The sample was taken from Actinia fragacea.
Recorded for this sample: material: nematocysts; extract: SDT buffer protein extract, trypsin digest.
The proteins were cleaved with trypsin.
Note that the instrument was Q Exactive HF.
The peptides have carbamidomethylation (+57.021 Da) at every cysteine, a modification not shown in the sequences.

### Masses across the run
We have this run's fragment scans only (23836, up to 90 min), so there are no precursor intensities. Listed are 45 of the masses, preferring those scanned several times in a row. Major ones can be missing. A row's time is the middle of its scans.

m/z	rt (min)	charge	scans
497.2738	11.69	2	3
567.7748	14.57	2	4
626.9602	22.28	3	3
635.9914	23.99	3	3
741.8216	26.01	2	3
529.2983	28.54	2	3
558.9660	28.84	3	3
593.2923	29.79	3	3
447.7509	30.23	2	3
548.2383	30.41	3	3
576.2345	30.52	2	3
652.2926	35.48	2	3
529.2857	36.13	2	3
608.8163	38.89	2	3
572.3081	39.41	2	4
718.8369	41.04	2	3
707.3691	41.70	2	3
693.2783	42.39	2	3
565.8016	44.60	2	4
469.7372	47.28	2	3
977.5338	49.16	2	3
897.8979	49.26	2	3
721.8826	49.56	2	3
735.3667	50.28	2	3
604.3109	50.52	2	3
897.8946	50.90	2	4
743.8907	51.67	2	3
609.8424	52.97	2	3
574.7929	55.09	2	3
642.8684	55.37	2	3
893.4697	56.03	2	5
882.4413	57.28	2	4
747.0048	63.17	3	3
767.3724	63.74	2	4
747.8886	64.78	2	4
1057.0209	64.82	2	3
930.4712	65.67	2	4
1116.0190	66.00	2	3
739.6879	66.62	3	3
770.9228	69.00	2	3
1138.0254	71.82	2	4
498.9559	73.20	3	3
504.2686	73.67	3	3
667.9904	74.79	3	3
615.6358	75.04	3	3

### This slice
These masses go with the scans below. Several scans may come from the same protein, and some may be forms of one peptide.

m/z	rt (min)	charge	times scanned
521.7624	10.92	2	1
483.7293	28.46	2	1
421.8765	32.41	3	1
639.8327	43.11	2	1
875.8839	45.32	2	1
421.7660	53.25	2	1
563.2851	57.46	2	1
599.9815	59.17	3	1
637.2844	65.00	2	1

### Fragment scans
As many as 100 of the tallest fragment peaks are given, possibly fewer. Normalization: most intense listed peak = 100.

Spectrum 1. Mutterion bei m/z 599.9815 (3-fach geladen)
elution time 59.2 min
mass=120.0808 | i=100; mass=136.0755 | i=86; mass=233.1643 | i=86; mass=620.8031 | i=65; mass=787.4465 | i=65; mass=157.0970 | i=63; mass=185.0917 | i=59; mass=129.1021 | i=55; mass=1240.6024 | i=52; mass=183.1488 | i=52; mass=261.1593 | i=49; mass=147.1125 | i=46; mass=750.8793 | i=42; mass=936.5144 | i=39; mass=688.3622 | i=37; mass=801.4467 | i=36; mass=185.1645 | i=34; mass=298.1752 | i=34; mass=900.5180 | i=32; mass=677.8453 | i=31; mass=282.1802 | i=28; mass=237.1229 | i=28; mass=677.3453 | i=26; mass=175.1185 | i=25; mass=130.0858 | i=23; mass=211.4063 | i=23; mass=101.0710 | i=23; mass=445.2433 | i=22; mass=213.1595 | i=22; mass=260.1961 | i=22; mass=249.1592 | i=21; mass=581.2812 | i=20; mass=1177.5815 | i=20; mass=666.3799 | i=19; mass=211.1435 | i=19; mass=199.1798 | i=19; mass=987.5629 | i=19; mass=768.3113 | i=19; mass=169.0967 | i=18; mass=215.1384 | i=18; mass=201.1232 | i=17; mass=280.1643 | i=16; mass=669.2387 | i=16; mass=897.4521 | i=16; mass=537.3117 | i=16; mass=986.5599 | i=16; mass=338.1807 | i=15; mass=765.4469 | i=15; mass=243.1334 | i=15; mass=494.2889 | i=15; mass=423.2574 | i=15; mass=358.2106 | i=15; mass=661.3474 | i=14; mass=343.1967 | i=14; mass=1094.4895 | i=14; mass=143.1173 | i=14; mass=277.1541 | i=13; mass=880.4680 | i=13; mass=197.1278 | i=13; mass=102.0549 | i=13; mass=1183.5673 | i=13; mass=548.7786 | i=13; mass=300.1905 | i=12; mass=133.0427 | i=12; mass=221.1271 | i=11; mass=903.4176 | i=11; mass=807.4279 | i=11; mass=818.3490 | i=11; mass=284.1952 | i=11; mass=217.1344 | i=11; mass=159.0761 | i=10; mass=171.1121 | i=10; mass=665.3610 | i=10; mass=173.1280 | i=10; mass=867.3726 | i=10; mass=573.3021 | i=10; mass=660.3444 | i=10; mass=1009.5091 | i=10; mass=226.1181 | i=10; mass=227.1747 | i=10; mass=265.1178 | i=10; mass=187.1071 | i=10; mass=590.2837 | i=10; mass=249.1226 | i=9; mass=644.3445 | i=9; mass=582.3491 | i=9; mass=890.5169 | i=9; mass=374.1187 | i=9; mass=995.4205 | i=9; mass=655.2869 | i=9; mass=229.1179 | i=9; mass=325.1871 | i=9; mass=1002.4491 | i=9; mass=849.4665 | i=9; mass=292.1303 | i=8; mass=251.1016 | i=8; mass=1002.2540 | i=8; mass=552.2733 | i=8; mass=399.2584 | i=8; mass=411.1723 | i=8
Leading candidate: SPIFIGSSEDVKDYLK (very high)
Fragment assignments:
| m/z | ion |
|---|---|
| 120.0808 | immonium F |
| 136.0755 | immonium Y |
| 620.8031 | y(11)²⁺ |
| 157.0970 | a(2) |
| 185.0917 | b(2) |
| 129.1021 | y(1)-H2O |
| 1240.6024 | y(11) |
| 147.1125 | y(1) |
| 750.8793 | y(13)²⁺ |
| 298.1752 | b(3) |
| 677.8453 | y(12)²⁺ iso1 |
| 677.3453 | y(12)²⁺ |
| 130.0858 | y(1)-NH3 |
| 445.2433 | b(4) |
| 260.1961 | y(2) |
| 666.3799 | y(5) |
| 280.1643 | b(3)-H2O |
| 765.4469 | y(6) |
| 423.2574 | y(3) |
| 358.2106 | internal PIF |
| 343.1967 | internal DVK |
| 880.4680 | y(7) |
| 102.0549 | immonium E |
| 548.7786 | y(9)²⁺ |
| 807.4279 | y(14)²⁺ |
| 1009.5091 | y(8) |

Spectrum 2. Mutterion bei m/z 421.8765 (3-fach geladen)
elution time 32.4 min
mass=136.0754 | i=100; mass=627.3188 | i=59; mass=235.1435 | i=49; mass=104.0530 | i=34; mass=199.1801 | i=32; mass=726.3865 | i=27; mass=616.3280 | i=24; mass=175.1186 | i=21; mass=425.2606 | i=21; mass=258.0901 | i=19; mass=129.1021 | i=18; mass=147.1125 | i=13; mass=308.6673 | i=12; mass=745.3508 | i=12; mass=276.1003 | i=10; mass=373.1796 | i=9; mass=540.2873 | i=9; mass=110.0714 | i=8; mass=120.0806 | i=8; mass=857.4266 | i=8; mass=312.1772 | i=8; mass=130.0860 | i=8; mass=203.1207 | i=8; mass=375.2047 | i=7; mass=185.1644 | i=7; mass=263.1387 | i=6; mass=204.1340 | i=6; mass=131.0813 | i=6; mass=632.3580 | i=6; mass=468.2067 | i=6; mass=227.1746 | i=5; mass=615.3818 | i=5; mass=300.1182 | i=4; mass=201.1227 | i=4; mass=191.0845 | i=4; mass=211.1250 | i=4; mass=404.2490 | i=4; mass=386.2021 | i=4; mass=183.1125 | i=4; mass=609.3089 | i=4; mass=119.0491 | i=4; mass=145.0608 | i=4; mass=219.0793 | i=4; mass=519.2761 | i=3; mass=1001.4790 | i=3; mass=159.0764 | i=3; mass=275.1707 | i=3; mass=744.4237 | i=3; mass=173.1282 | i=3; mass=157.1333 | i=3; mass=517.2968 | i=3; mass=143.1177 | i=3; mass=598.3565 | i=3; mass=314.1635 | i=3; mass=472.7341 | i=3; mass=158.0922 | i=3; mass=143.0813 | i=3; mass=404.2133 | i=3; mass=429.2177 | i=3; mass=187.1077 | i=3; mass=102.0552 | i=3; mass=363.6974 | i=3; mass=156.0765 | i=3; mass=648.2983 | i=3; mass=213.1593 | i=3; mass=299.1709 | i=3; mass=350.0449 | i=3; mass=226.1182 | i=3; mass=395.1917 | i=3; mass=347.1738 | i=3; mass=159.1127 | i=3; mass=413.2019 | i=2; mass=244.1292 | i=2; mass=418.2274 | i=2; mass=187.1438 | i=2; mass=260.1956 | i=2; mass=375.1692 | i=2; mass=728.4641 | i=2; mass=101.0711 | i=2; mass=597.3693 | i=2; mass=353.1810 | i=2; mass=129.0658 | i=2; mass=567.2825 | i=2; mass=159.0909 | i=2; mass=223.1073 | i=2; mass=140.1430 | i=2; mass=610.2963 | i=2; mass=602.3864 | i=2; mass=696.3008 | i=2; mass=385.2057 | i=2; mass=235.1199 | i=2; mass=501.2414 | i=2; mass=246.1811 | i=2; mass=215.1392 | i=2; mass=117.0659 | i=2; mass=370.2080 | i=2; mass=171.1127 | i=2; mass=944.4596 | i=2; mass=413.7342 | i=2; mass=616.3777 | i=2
Leading candidate: YVGSMVSDLHR (very high)
Fragment assignments:
| m/z | ion |
|---|---|
| 136.0754 | immonium Y |
| 627.3188 | y(5) |
| 235.1435 | a(2) |
| 104.0530 | immonium M |
| 726.3865 | y(6) |
| 175.1186 | y(1) |
| 425.2606 | y(3) |
| 258.0901 | internal GSM-H2O |
| 276.1003 | internal GSM |
| 540.2873 | y(4) |
| 110.0714 | immonium H |
| 857.4266 | y(7) |
| 312.1772 | y(2) |
| 263.1387 | b(2) |
| 191.0845 | internal SM-CO |
| 609.3089 | y(5)-H2O |
| 145.0608 | internal GS |
| 219.0793 | internal SM |
| 1001.4790 | y(9) |
| 314.1635 | y(5)²⁺ |
| 472.7341 | y(8)²⁺ |
| 158.0922 | y(1)-NH3 |
| 429.2177 | y(7)²⁺ |
| 187.1077 | internal VS |
| 363.6974 | y(6)²⁺ |
| 226.1182 | internal VGS-H2O |
| 159.1127 | internal VS-CO |
| 244.1292 | internal VGS |
| 375.1692 | internal VGSM |
| 610.2963 | y(5)-NH3 |
| 501.2414 | y(9)²⁺ |
| 117.0659 | internal GS-CO |
| 944.4596 | y(8) |

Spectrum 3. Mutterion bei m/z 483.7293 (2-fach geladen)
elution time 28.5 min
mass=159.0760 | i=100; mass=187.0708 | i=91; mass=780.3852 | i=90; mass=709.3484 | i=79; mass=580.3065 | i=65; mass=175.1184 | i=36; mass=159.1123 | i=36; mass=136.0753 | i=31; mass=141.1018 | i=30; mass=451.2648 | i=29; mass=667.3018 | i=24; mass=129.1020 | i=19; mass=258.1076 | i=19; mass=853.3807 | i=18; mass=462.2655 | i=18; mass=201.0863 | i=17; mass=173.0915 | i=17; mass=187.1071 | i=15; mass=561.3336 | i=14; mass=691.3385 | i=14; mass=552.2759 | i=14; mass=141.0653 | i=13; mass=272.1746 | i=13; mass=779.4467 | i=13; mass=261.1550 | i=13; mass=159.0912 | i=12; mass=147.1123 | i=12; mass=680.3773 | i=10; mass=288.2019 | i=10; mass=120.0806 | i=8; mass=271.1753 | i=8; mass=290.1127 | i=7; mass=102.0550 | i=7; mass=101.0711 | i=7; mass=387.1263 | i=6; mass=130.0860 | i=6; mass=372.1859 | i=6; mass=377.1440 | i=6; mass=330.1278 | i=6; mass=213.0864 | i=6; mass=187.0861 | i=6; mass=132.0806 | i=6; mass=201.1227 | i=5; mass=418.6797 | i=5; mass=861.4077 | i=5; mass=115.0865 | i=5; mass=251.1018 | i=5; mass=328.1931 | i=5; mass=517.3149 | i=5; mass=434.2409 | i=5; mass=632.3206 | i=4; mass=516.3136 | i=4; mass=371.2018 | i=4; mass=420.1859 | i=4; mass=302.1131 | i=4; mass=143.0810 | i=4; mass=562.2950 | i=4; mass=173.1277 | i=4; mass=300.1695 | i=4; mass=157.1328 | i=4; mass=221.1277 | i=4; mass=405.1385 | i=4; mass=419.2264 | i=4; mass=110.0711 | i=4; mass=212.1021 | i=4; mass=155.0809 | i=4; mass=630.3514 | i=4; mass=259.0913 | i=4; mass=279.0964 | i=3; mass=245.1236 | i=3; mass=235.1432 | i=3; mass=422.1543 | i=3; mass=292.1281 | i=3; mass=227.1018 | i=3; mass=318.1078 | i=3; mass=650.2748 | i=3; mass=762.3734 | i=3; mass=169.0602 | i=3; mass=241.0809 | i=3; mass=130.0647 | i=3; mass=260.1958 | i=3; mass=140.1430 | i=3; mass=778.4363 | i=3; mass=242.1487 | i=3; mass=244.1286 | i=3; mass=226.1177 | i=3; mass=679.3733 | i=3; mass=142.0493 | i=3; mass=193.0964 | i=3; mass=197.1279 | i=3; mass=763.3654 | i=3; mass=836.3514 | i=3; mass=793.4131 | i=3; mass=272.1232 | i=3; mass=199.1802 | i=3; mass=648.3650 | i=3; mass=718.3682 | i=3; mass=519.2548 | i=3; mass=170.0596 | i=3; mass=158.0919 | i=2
Leading candidate: DAAEEYIR (very high)
Fragment assignments:
| m/z | ion |
|---|---|
| 159.0760 | a(2) |
| 187.0708 | b(2) |
| 780.3852 | y(6) |
| 709.3484 | y(5) |
| 580.3065 | y(4) |
| 175.1184 | y(1) |
| 136.0753 | immonium Y |
| 451.2648 | y(3) |
| 258.1076 | b(3) |
| 201.0863 | internal AE |
| 173.0915 | internal AE-CO |
| 691.3385 | y(5)-H2O |
| 288.2019 | y(2) |
| 271.1753 | y(2)-NH3 |
| 102.0550 | immonium E |
| 330.1278 | internal AEE |
| 115.0865 | internal AA-CO |
| 434.2409 | y(3)-NH3 |
| 143.0810 | internal AA |
| 562.2950 | y(4)-H2O |
| 259.0913 | internal EE |
| 422.1543 | internal EEY |
| 762.3734 | y(6)-H2O |
| 169.0602 | b(2)-H2O |
| 241.0809 | internal EE-H2O |
| 763.3654 | y(6)-NH3 |
| 272.1232 | internal AAE |
| 158.0919 | y(1)-NH3 |

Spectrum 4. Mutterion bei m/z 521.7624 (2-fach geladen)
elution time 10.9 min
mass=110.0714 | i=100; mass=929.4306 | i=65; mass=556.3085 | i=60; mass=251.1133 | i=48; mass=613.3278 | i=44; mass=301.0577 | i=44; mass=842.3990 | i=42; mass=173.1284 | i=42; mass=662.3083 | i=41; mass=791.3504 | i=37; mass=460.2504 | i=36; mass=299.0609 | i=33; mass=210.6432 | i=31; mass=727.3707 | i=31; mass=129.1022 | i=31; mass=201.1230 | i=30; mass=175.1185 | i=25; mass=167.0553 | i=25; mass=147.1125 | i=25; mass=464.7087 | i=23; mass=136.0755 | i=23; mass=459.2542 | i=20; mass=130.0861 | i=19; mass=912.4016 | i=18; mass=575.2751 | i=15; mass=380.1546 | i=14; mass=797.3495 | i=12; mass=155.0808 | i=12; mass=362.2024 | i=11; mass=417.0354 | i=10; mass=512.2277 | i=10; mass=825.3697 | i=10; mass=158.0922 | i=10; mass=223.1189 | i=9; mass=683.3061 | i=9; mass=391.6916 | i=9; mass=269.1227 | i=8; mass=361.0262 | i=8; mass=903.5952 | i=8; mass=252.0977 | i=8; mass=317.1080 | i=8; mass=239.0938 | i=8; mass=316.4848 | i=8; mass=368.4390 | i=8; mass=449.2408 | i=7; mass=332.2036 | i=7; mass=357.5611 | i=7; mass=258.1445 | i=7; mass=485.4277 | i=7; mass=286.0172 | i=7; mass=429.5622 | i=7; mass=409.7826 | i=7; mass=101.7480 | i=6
Leading candidate: LSDNGPPSQK (very high)
Fragment assignments:
| m/z | ion |
|---|---|
| 929.4306 | y(9) |
| 556.3085 | y(5) |
| 613.3278 | y(6) |
| 842.3990 | y(8) |
| 173.1284 | a(2) |
| 727.3707 | y(7) |
| 129.1022 | y(1)-H2O |
| 201.1230 | b(2) |
| 147.1125 | y(1) |
| 459.2542 | y(4) |
| 130.0861 | y(1)-NH3 |
| 912.4016 | y(9)-NH3 |
| 362.2024 | y(3) |
| 825.3697 | y(8)-NH3 |
| 269.1227 | internal NGP |
| 317.1080 | internal SDN |
| 258.1445 | y(2)-NH3 |

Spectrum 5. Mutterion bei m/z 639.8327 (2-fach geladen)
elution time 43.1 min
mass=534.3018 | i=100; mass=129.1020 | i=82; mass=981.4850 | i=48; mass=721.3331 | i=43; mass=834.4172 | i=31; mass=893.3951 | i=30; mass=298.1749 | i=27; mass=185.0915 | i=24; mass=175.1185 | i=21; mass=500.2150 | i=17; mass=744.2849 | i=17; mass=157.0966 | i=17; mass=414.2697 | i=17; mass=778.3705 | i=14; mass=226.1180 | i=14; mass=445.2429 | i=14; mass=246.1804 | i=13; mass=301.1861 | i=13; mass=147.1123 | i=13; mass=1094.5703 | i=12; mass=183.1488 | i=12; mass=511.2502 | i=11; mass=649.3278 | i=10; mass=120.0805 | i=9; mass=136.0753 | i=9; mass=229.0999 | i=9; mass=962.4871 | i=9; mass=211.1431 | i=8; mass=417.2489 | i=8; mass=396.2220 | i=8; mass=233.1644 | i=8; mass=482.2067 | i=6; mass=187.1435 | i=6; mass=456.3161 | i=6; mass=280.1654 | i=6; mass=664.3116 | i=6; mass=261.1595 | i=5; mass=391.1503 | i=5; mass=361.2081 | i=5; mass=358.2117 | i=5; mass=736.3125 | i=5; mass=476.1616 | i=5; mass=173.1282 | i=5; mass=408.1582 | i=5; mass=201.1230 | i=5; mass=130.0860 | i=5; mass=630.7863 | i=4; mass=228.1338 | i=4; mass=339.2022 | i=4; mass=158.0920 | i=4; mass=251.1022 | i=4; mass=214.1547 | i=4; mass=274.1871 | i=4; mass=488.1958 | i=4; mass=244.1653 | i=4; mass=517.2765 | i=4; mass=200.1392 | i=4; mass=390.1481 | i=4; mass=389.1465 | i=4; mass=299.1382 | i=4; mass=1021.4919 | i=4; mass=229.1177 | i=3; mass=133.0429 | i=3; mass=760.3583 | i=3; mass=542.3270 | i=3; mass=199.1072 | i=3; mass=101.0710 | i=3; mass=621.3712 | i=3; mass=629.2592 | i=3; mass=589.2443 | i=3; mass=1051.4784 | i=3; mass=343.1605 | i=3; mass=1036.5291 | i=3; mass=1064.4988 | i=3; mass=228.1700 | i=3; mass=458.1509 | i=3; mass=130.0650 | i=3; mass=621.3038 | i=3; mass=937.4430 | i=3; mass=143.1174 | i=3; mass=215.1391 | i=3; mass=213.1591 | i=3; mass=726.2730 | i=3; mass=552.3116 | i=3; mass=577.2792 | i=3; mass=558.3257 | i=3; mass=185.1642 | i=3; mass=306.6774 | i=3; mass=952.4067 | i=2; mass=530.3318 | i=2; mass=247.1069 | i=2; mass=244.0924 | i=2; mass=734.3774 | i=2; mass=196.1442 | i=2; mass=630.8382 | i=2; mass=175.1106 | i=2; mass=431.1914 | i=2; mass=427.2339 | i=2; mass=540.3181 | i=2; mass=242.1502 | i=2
Against scan 1, the neutral mass is about 519.27 Da lighter. The peaks in common include scan 1's b(2), b(3), b(4) and y(1). Shifted by that mass: scan 1's y(6) to 246.1804 (y(2) here), y(11) to 721.3331 (y(7) here).
Leading candidate: SPIFIGSSEDVK (very high)
Fragment assignments:
| m/z | ion |
|---|---|
| 129.1020 | y(1)-H2O |
| 981.4850 | y(9) |
| 721.3331 | y(7) |
| 834.4172 | y(8) |
| 298.1749 | b(3) |
| 185.0915 | b(2) |
| 157.0966 | a(2) |
| 445.2429 | b(4) |
| 246.1804 | y(2) |
| 147.1123 | y(1) |
| 1094.5703 | y(10) |
| 120.0805 | immonium F |
| 417.2489 | a(4) |
| 280.1654 | b(3)-H2O |
| 664.3116 | y(6) |
| 361.2081 | y(3) |
| 358.2117 | internal PIF |
| 130.0860 | y(1)-NH3 |
| 228.1700 | y(2)-H2O |
| 577.2792 | y(5) |
| 558.3257 | b(5) |
| 530.3318 | a(5) |
| 427.2339 | b(4)-H2O |
| 540.3181 | b(5)-H2O |

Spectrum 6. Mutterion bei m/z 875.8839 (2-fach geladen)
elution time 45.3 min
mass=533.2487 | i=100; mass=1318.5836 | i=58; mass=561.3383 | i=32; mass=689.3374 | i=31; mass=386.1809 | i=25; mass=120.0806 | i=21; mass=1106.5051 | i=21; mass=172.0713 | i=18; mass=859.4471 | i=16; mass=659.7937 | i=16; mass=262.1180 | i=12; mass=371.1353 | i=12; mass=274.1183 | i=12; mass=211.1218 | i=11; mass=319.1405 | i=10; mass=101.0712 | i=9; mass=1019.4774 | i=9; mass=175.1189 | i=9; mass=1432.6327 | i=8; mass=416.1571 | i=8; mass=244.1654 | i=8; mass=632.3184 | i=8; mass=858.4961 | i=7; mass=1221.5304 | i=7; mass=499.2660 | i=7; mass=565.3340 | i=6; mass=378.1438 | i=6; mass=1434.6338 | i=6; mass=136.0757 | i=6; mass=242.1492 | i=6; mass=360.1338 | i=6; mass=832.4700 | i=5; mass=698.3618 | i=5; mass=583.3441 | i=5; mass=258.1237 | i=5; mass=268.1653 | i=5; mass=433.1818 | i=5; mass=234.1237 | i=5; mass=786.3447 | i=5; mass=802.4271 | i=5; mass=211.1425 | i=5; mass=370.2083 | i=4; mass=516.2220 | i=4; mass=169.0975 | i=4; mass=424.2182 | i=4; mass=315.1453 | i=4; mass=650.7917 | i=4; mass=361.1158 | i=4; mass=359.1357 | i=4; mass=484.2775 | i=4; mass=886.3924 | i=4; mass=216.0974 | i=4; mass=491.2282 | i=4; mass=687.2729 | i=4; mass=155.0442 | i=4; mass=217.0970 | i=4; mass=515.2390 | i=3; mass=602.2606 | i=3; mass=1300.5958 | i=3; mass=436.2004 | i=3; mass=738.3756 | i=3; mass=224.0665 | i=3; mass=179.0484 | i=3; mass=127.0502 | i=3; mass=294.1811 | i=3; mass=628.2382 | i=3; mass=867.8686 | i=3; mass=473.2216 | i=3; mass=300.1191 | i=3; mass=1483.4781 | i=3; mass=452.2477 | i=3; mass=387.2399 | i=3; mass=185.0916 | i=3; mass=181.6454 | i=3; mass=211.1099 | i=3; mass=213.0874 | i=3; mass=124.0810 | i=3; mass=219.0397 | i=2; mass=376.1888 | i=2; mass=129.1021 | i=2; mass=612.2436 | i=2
Leading candidate: GNFNPDSCGLGVPTCR (very high)
Fragment assignments:
| m/z | ion |
|---|---|
| 533.2487 | y(4) |
| 1318.5836 | y(12) |
| 689.3374 | y(6) |
| 120.0806 | immonium F |
| 1106.5051 | y(10) |
| 172.0713 | b(2) |
| 859.4471 | y(8) |
| 659.7937 | y(12)²⁺ |
| 262.1180 | internal NF |
| 319.1405 | b(3) |
| 1019.4774 | y(9) |
| 175.1189 | y(1) |
| 1432.6327 | y(13) |
| 416.1571 | b(4)-NH3 |
| 632.3184 | y(5) |
| 1221.5304 | y(11) |
| 433.1818 | b(4) |
| 234.1237 | internal NF-CO |
| 802.4271 | y(7) |
| 516.2220 | y(4)-NH3 |
| 650.7917 | y(12)-H2O²⁺ |
| 359.1357 | internal PTC |
| 155.0442 | b(2)-NH3 |
| 515.2390 | y(4)-H2O |
| 602.2606 | y(11)-H2O²⁺ |
| 1300.5958 | y(12)-H2O |
| 436.2004 | y(3) |
| 628.2382 | b(6)-NH3 |
| 300.1191 | internal PDS |
| 185.0916 | internal PD-CO |
| 213.0874 | internal PD |

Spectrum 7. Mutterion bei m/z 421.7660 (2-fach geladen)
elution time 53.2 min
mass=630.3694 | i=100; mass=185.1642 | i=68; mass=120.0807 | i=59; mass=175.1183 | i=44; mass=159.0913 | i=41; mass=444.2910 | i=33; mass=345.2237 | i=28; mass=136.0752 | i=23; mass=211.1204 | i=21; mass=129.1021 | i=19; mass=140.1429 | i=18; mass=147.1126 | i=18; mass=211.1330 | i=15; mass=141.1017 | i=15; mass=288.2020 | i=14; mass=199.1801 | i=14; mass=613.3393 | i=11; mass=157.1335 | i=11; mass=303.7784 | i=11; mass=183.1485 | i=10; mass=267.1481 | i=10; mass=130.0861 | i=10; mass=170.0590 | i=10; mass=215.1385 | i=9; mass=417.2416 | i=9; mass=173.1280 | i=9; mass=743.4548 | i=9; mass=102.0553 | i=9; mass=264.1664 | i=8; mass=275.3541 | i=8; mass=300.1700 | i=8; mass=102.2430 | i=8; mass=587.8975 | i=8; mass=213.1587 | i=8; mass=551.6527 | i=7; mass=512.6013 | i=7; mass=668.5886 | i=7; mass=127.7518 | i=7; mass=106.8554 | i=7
Leading candidate: VLWVGIR (very high)
Fragment assignments:
| m/z | ion |
|---|---|
| 630.3694 | y(5) |
| 185.1642 | a(2) |
| 175.1183 | y(1) |
| 159.0913 | immonium W |
| 444.2910 | y(4) |
| 345.2237 | y(3) |
| 288.2020 | y(2) |
| 613.3393 | y(5)-NH3 |
| 743.4548 | y(6) |
| 300.1700 | internal LW |
| 213.1587 | b(2) |

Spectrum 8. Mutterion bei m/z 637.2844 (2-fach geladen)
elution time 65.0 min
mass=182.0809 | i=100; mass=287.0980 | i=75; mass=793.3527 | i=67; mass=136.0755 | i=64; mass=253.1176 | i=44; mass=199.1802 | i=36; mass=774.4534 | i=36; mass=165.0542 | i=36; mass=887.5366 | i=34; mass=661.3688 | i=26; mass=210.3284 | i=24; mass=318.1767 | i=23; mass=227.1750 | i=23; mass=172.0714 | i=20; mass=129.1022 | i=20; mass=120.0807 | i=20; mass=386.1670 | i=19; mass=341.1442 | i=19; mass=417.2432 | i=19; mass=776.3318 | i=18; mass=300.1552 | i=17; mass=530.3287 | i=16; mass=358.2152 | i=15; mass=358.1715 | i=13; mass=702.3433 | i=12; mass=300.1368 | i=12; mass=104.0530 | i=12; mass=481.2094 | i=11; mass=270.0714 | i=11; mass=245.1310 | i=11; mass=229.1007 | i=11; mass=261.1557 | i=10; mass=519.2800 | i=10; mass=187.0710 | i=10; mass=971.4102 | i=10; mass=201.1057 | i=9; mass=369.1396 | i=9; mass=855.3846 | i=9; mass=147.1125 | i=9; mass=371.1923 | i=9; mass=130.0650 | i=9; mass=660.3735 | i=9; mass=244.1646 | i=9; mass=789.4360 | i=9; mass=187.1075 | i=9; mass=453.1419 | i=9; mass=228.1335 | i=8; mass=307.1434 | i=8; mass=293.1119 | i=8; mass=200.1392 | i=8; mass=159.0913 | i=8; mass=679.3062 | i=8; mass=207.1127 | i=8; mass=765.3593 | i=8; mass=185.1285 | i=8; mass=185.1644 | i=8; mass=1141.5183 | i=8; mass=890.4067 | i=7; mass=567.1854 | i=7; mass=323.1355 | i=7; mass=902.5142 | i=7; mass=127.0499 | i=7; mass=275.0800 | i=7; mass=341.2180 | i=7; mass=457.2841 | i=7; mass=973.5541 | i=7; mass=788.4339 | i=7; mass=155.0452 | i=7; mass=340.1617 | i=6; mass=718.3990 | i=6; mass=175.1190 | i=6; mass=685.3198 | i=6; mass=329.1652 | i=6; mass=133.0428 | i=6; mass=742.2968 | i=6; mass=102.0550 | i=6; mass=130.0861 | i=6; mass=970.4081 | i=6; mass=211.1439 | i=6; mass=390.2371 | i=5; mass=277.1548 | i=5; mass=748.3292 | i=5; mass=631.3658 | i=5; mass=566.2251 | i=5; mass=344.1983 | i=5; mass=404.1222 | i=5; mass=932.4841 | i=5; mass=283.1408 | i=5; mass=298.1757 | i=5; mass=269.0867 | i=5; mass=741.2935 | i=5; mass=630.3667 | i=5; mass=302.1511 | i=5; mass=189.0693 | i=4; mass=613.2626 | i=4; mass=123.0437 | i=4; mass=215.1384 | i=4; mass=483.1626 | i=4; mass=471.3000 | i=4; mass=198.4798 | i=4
Leading candidate: LLYECNPMAY (very high)
Fragment assignments:
| m/z | ion |
|---|---|
| 182.0809 | y(1) |
| 793.3527 | b(6) |
| 136.0755 | immonium Y |
| 253.1176 | y(2) |
| 199.1802 | a(2) |
| 227.1750 | b(2) |
| 776.3318 | b(6)-NH3 |
| 300.1368 | internal PMA |
| 104.0530 | immonium M |
| 481.2094 | y(4) |
| 519.2800 | b(4) |
| 453.1419 | internal YEC |
| 679.3062 | b(5) |
| 765.3593 | a(6) |
| 890.4067 | b(7) |
| 567.1854 | internal YECN |
| 133.0428 | immonium C(cam) |
| 102.0550 | immonium E |
| 390.2371 | b(3) |
| 566.2251 | internal LYEC |
| 404.1222 | internal ECN |

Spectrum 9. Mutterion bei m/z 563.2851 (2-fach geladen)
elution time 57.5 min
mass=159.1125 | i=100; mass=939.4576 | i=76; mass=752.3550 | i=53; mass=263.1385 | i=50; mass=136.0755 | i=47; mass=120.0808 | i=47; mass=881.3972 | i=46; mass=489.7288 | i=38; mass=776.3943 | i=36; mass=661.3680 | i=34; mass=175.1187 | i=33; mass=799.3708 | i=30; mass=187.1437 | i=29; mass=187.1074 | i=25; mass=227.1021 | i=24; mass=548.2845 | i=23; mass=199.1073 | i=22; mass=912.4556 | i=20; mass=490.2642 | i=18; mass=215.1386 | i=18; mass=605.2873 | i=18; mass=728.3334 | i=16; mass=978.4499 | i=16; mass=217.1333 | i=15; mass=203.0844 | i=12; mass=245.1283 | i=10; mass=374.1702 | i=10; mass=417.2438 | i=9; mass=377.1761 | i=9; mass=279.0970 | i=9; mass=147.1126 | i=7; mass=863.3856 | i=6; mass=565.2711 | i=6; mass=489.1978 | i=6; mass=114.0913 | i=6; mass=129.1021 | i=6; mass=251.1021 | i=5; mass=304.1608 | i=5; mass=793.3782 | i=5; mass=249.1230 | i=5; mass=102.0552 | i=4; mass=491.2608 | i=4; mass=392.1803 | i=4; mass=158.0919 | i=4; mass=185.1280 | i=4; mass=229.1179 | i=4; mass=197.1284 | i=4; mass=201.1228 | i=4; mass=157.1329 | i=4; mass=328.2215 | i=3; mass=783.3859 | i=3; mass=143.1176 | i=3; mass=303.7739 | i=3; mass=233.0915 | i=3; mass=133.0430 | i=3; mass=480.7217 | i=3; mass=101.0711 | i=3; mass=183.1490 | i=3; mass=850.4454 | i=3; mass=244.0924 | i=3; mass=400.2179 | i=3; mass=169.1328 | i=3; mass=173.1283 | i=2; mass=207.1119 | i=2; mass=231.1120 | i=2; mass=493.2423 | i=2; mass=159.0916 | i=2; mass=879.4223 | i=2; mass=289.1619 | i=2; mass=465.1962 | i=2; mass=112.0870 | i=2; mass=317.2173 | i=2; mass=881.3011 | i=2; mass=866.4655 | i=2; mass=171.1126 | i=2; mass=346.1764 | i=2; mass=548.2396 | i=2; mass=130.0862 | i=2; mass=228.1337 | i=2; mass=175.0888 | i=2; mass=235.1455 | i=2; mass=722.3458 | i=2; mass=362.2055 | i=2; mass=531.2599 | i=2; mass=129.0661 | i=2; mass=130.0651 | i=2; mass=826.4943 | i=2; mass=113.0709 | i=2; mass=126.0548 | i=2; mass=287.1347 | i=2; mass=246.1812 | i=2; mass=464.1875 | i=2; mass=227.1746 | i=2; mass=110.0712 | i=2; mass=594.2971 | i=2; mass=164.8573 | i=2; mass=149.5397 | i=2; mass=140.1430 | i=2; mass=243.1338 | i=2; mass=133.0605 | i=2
Leading candidate: TLFDTMLER (very high)
Fragment assignments:
| m/z | ion |
|---|---|
| 120.0808 | immonium F |
| 175.1187 | y(1) |
| 187.1437 | a(2) |
| 548.2845 | y(4) |
| 215.1386 | b(2) |
| 374.1702 | y(6)-NH3²⁺ |
| 417.2438 | y(3) |
| 304.1608 | y(2) |
| 102.0552 | immonium E |
| 158.0919 | y(1)-NH3 |
| 197.1284 | b(2)-H2O |
| 400.2179 | y(3)-NH3 |
| 112.0870 | immonium R-NH3 |
| 362.2055 | b(3) |
| 531.2599 | y(4)-NH3 |
| 287.1347 | y(2)-NH3 |
Another precursor seems to contribute: FPEFDLSDR [z=2] - b(2) 245.1283, y(3) 377.1761, y(4) 490.2642, y(5) 605.2873, y(6) 752.3550, y(7) 881.3972, y(8) 978.4499

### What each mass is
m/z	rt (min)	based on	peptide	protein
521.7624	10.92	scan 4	LSDNGPPSQK	Fructose-1,6-bisphosphatase isozyme 2 (A0A6P8I5E0)
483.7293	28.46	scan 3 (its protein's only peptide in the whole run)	DAAEEYIR	Gelsolin-like protein 2 (A0A6P8I6U1) (rests on one peptide)
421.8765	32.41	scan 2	YVGSMVSDLHR	Fructose-1,6-bisphosphatase isozyme 2 (A0A6P8I5E0)
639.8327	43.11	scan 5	SPIFIGSSEDVK	Fructose-1,6-bisphosphatase isozyme 2 (A0A6P8I5E0)
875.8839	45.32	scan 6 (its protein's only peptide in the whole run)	GNFNPDSCGLGVPTCR	Anoctamin (A0A6P8ITW8) (rests on one peptide)
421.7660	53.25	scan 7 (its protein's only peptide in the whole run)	VLWVGIR	GDP-Man:Man(3)GlcNAc(2)-PP-Dol alpha-1,2-mannosyltransferase (A0A6P8H3L7) (rests on one peptide)
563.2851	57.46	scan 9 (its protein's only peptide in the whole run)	TLFDTMLER	Aminopeptidase NAALADL1-like (A0A6P8HYI6) (rests on one peptide)
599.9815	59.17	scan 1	SPIFIGSSEDVKDYLK	Fructose-1,6-bisphosphatase isozyme 2 (A0A6P8I5E0)
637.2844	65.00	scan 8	LLYECNPMAY	Fructose-1,6-bisphosphatase isozyme 2 (A0A6P8I5E0)

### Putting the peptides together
- Scans 1, 2, 4, 5 and 8: 5 peptides of Fructose-1,6-bisphosphatase isozyme 2 (LOC116299279, A0A6P8I5E0, Actinia tenebrosa). These scans cover residues 139-148, 243-253, 276-285 and 313-328 of its 338 residues.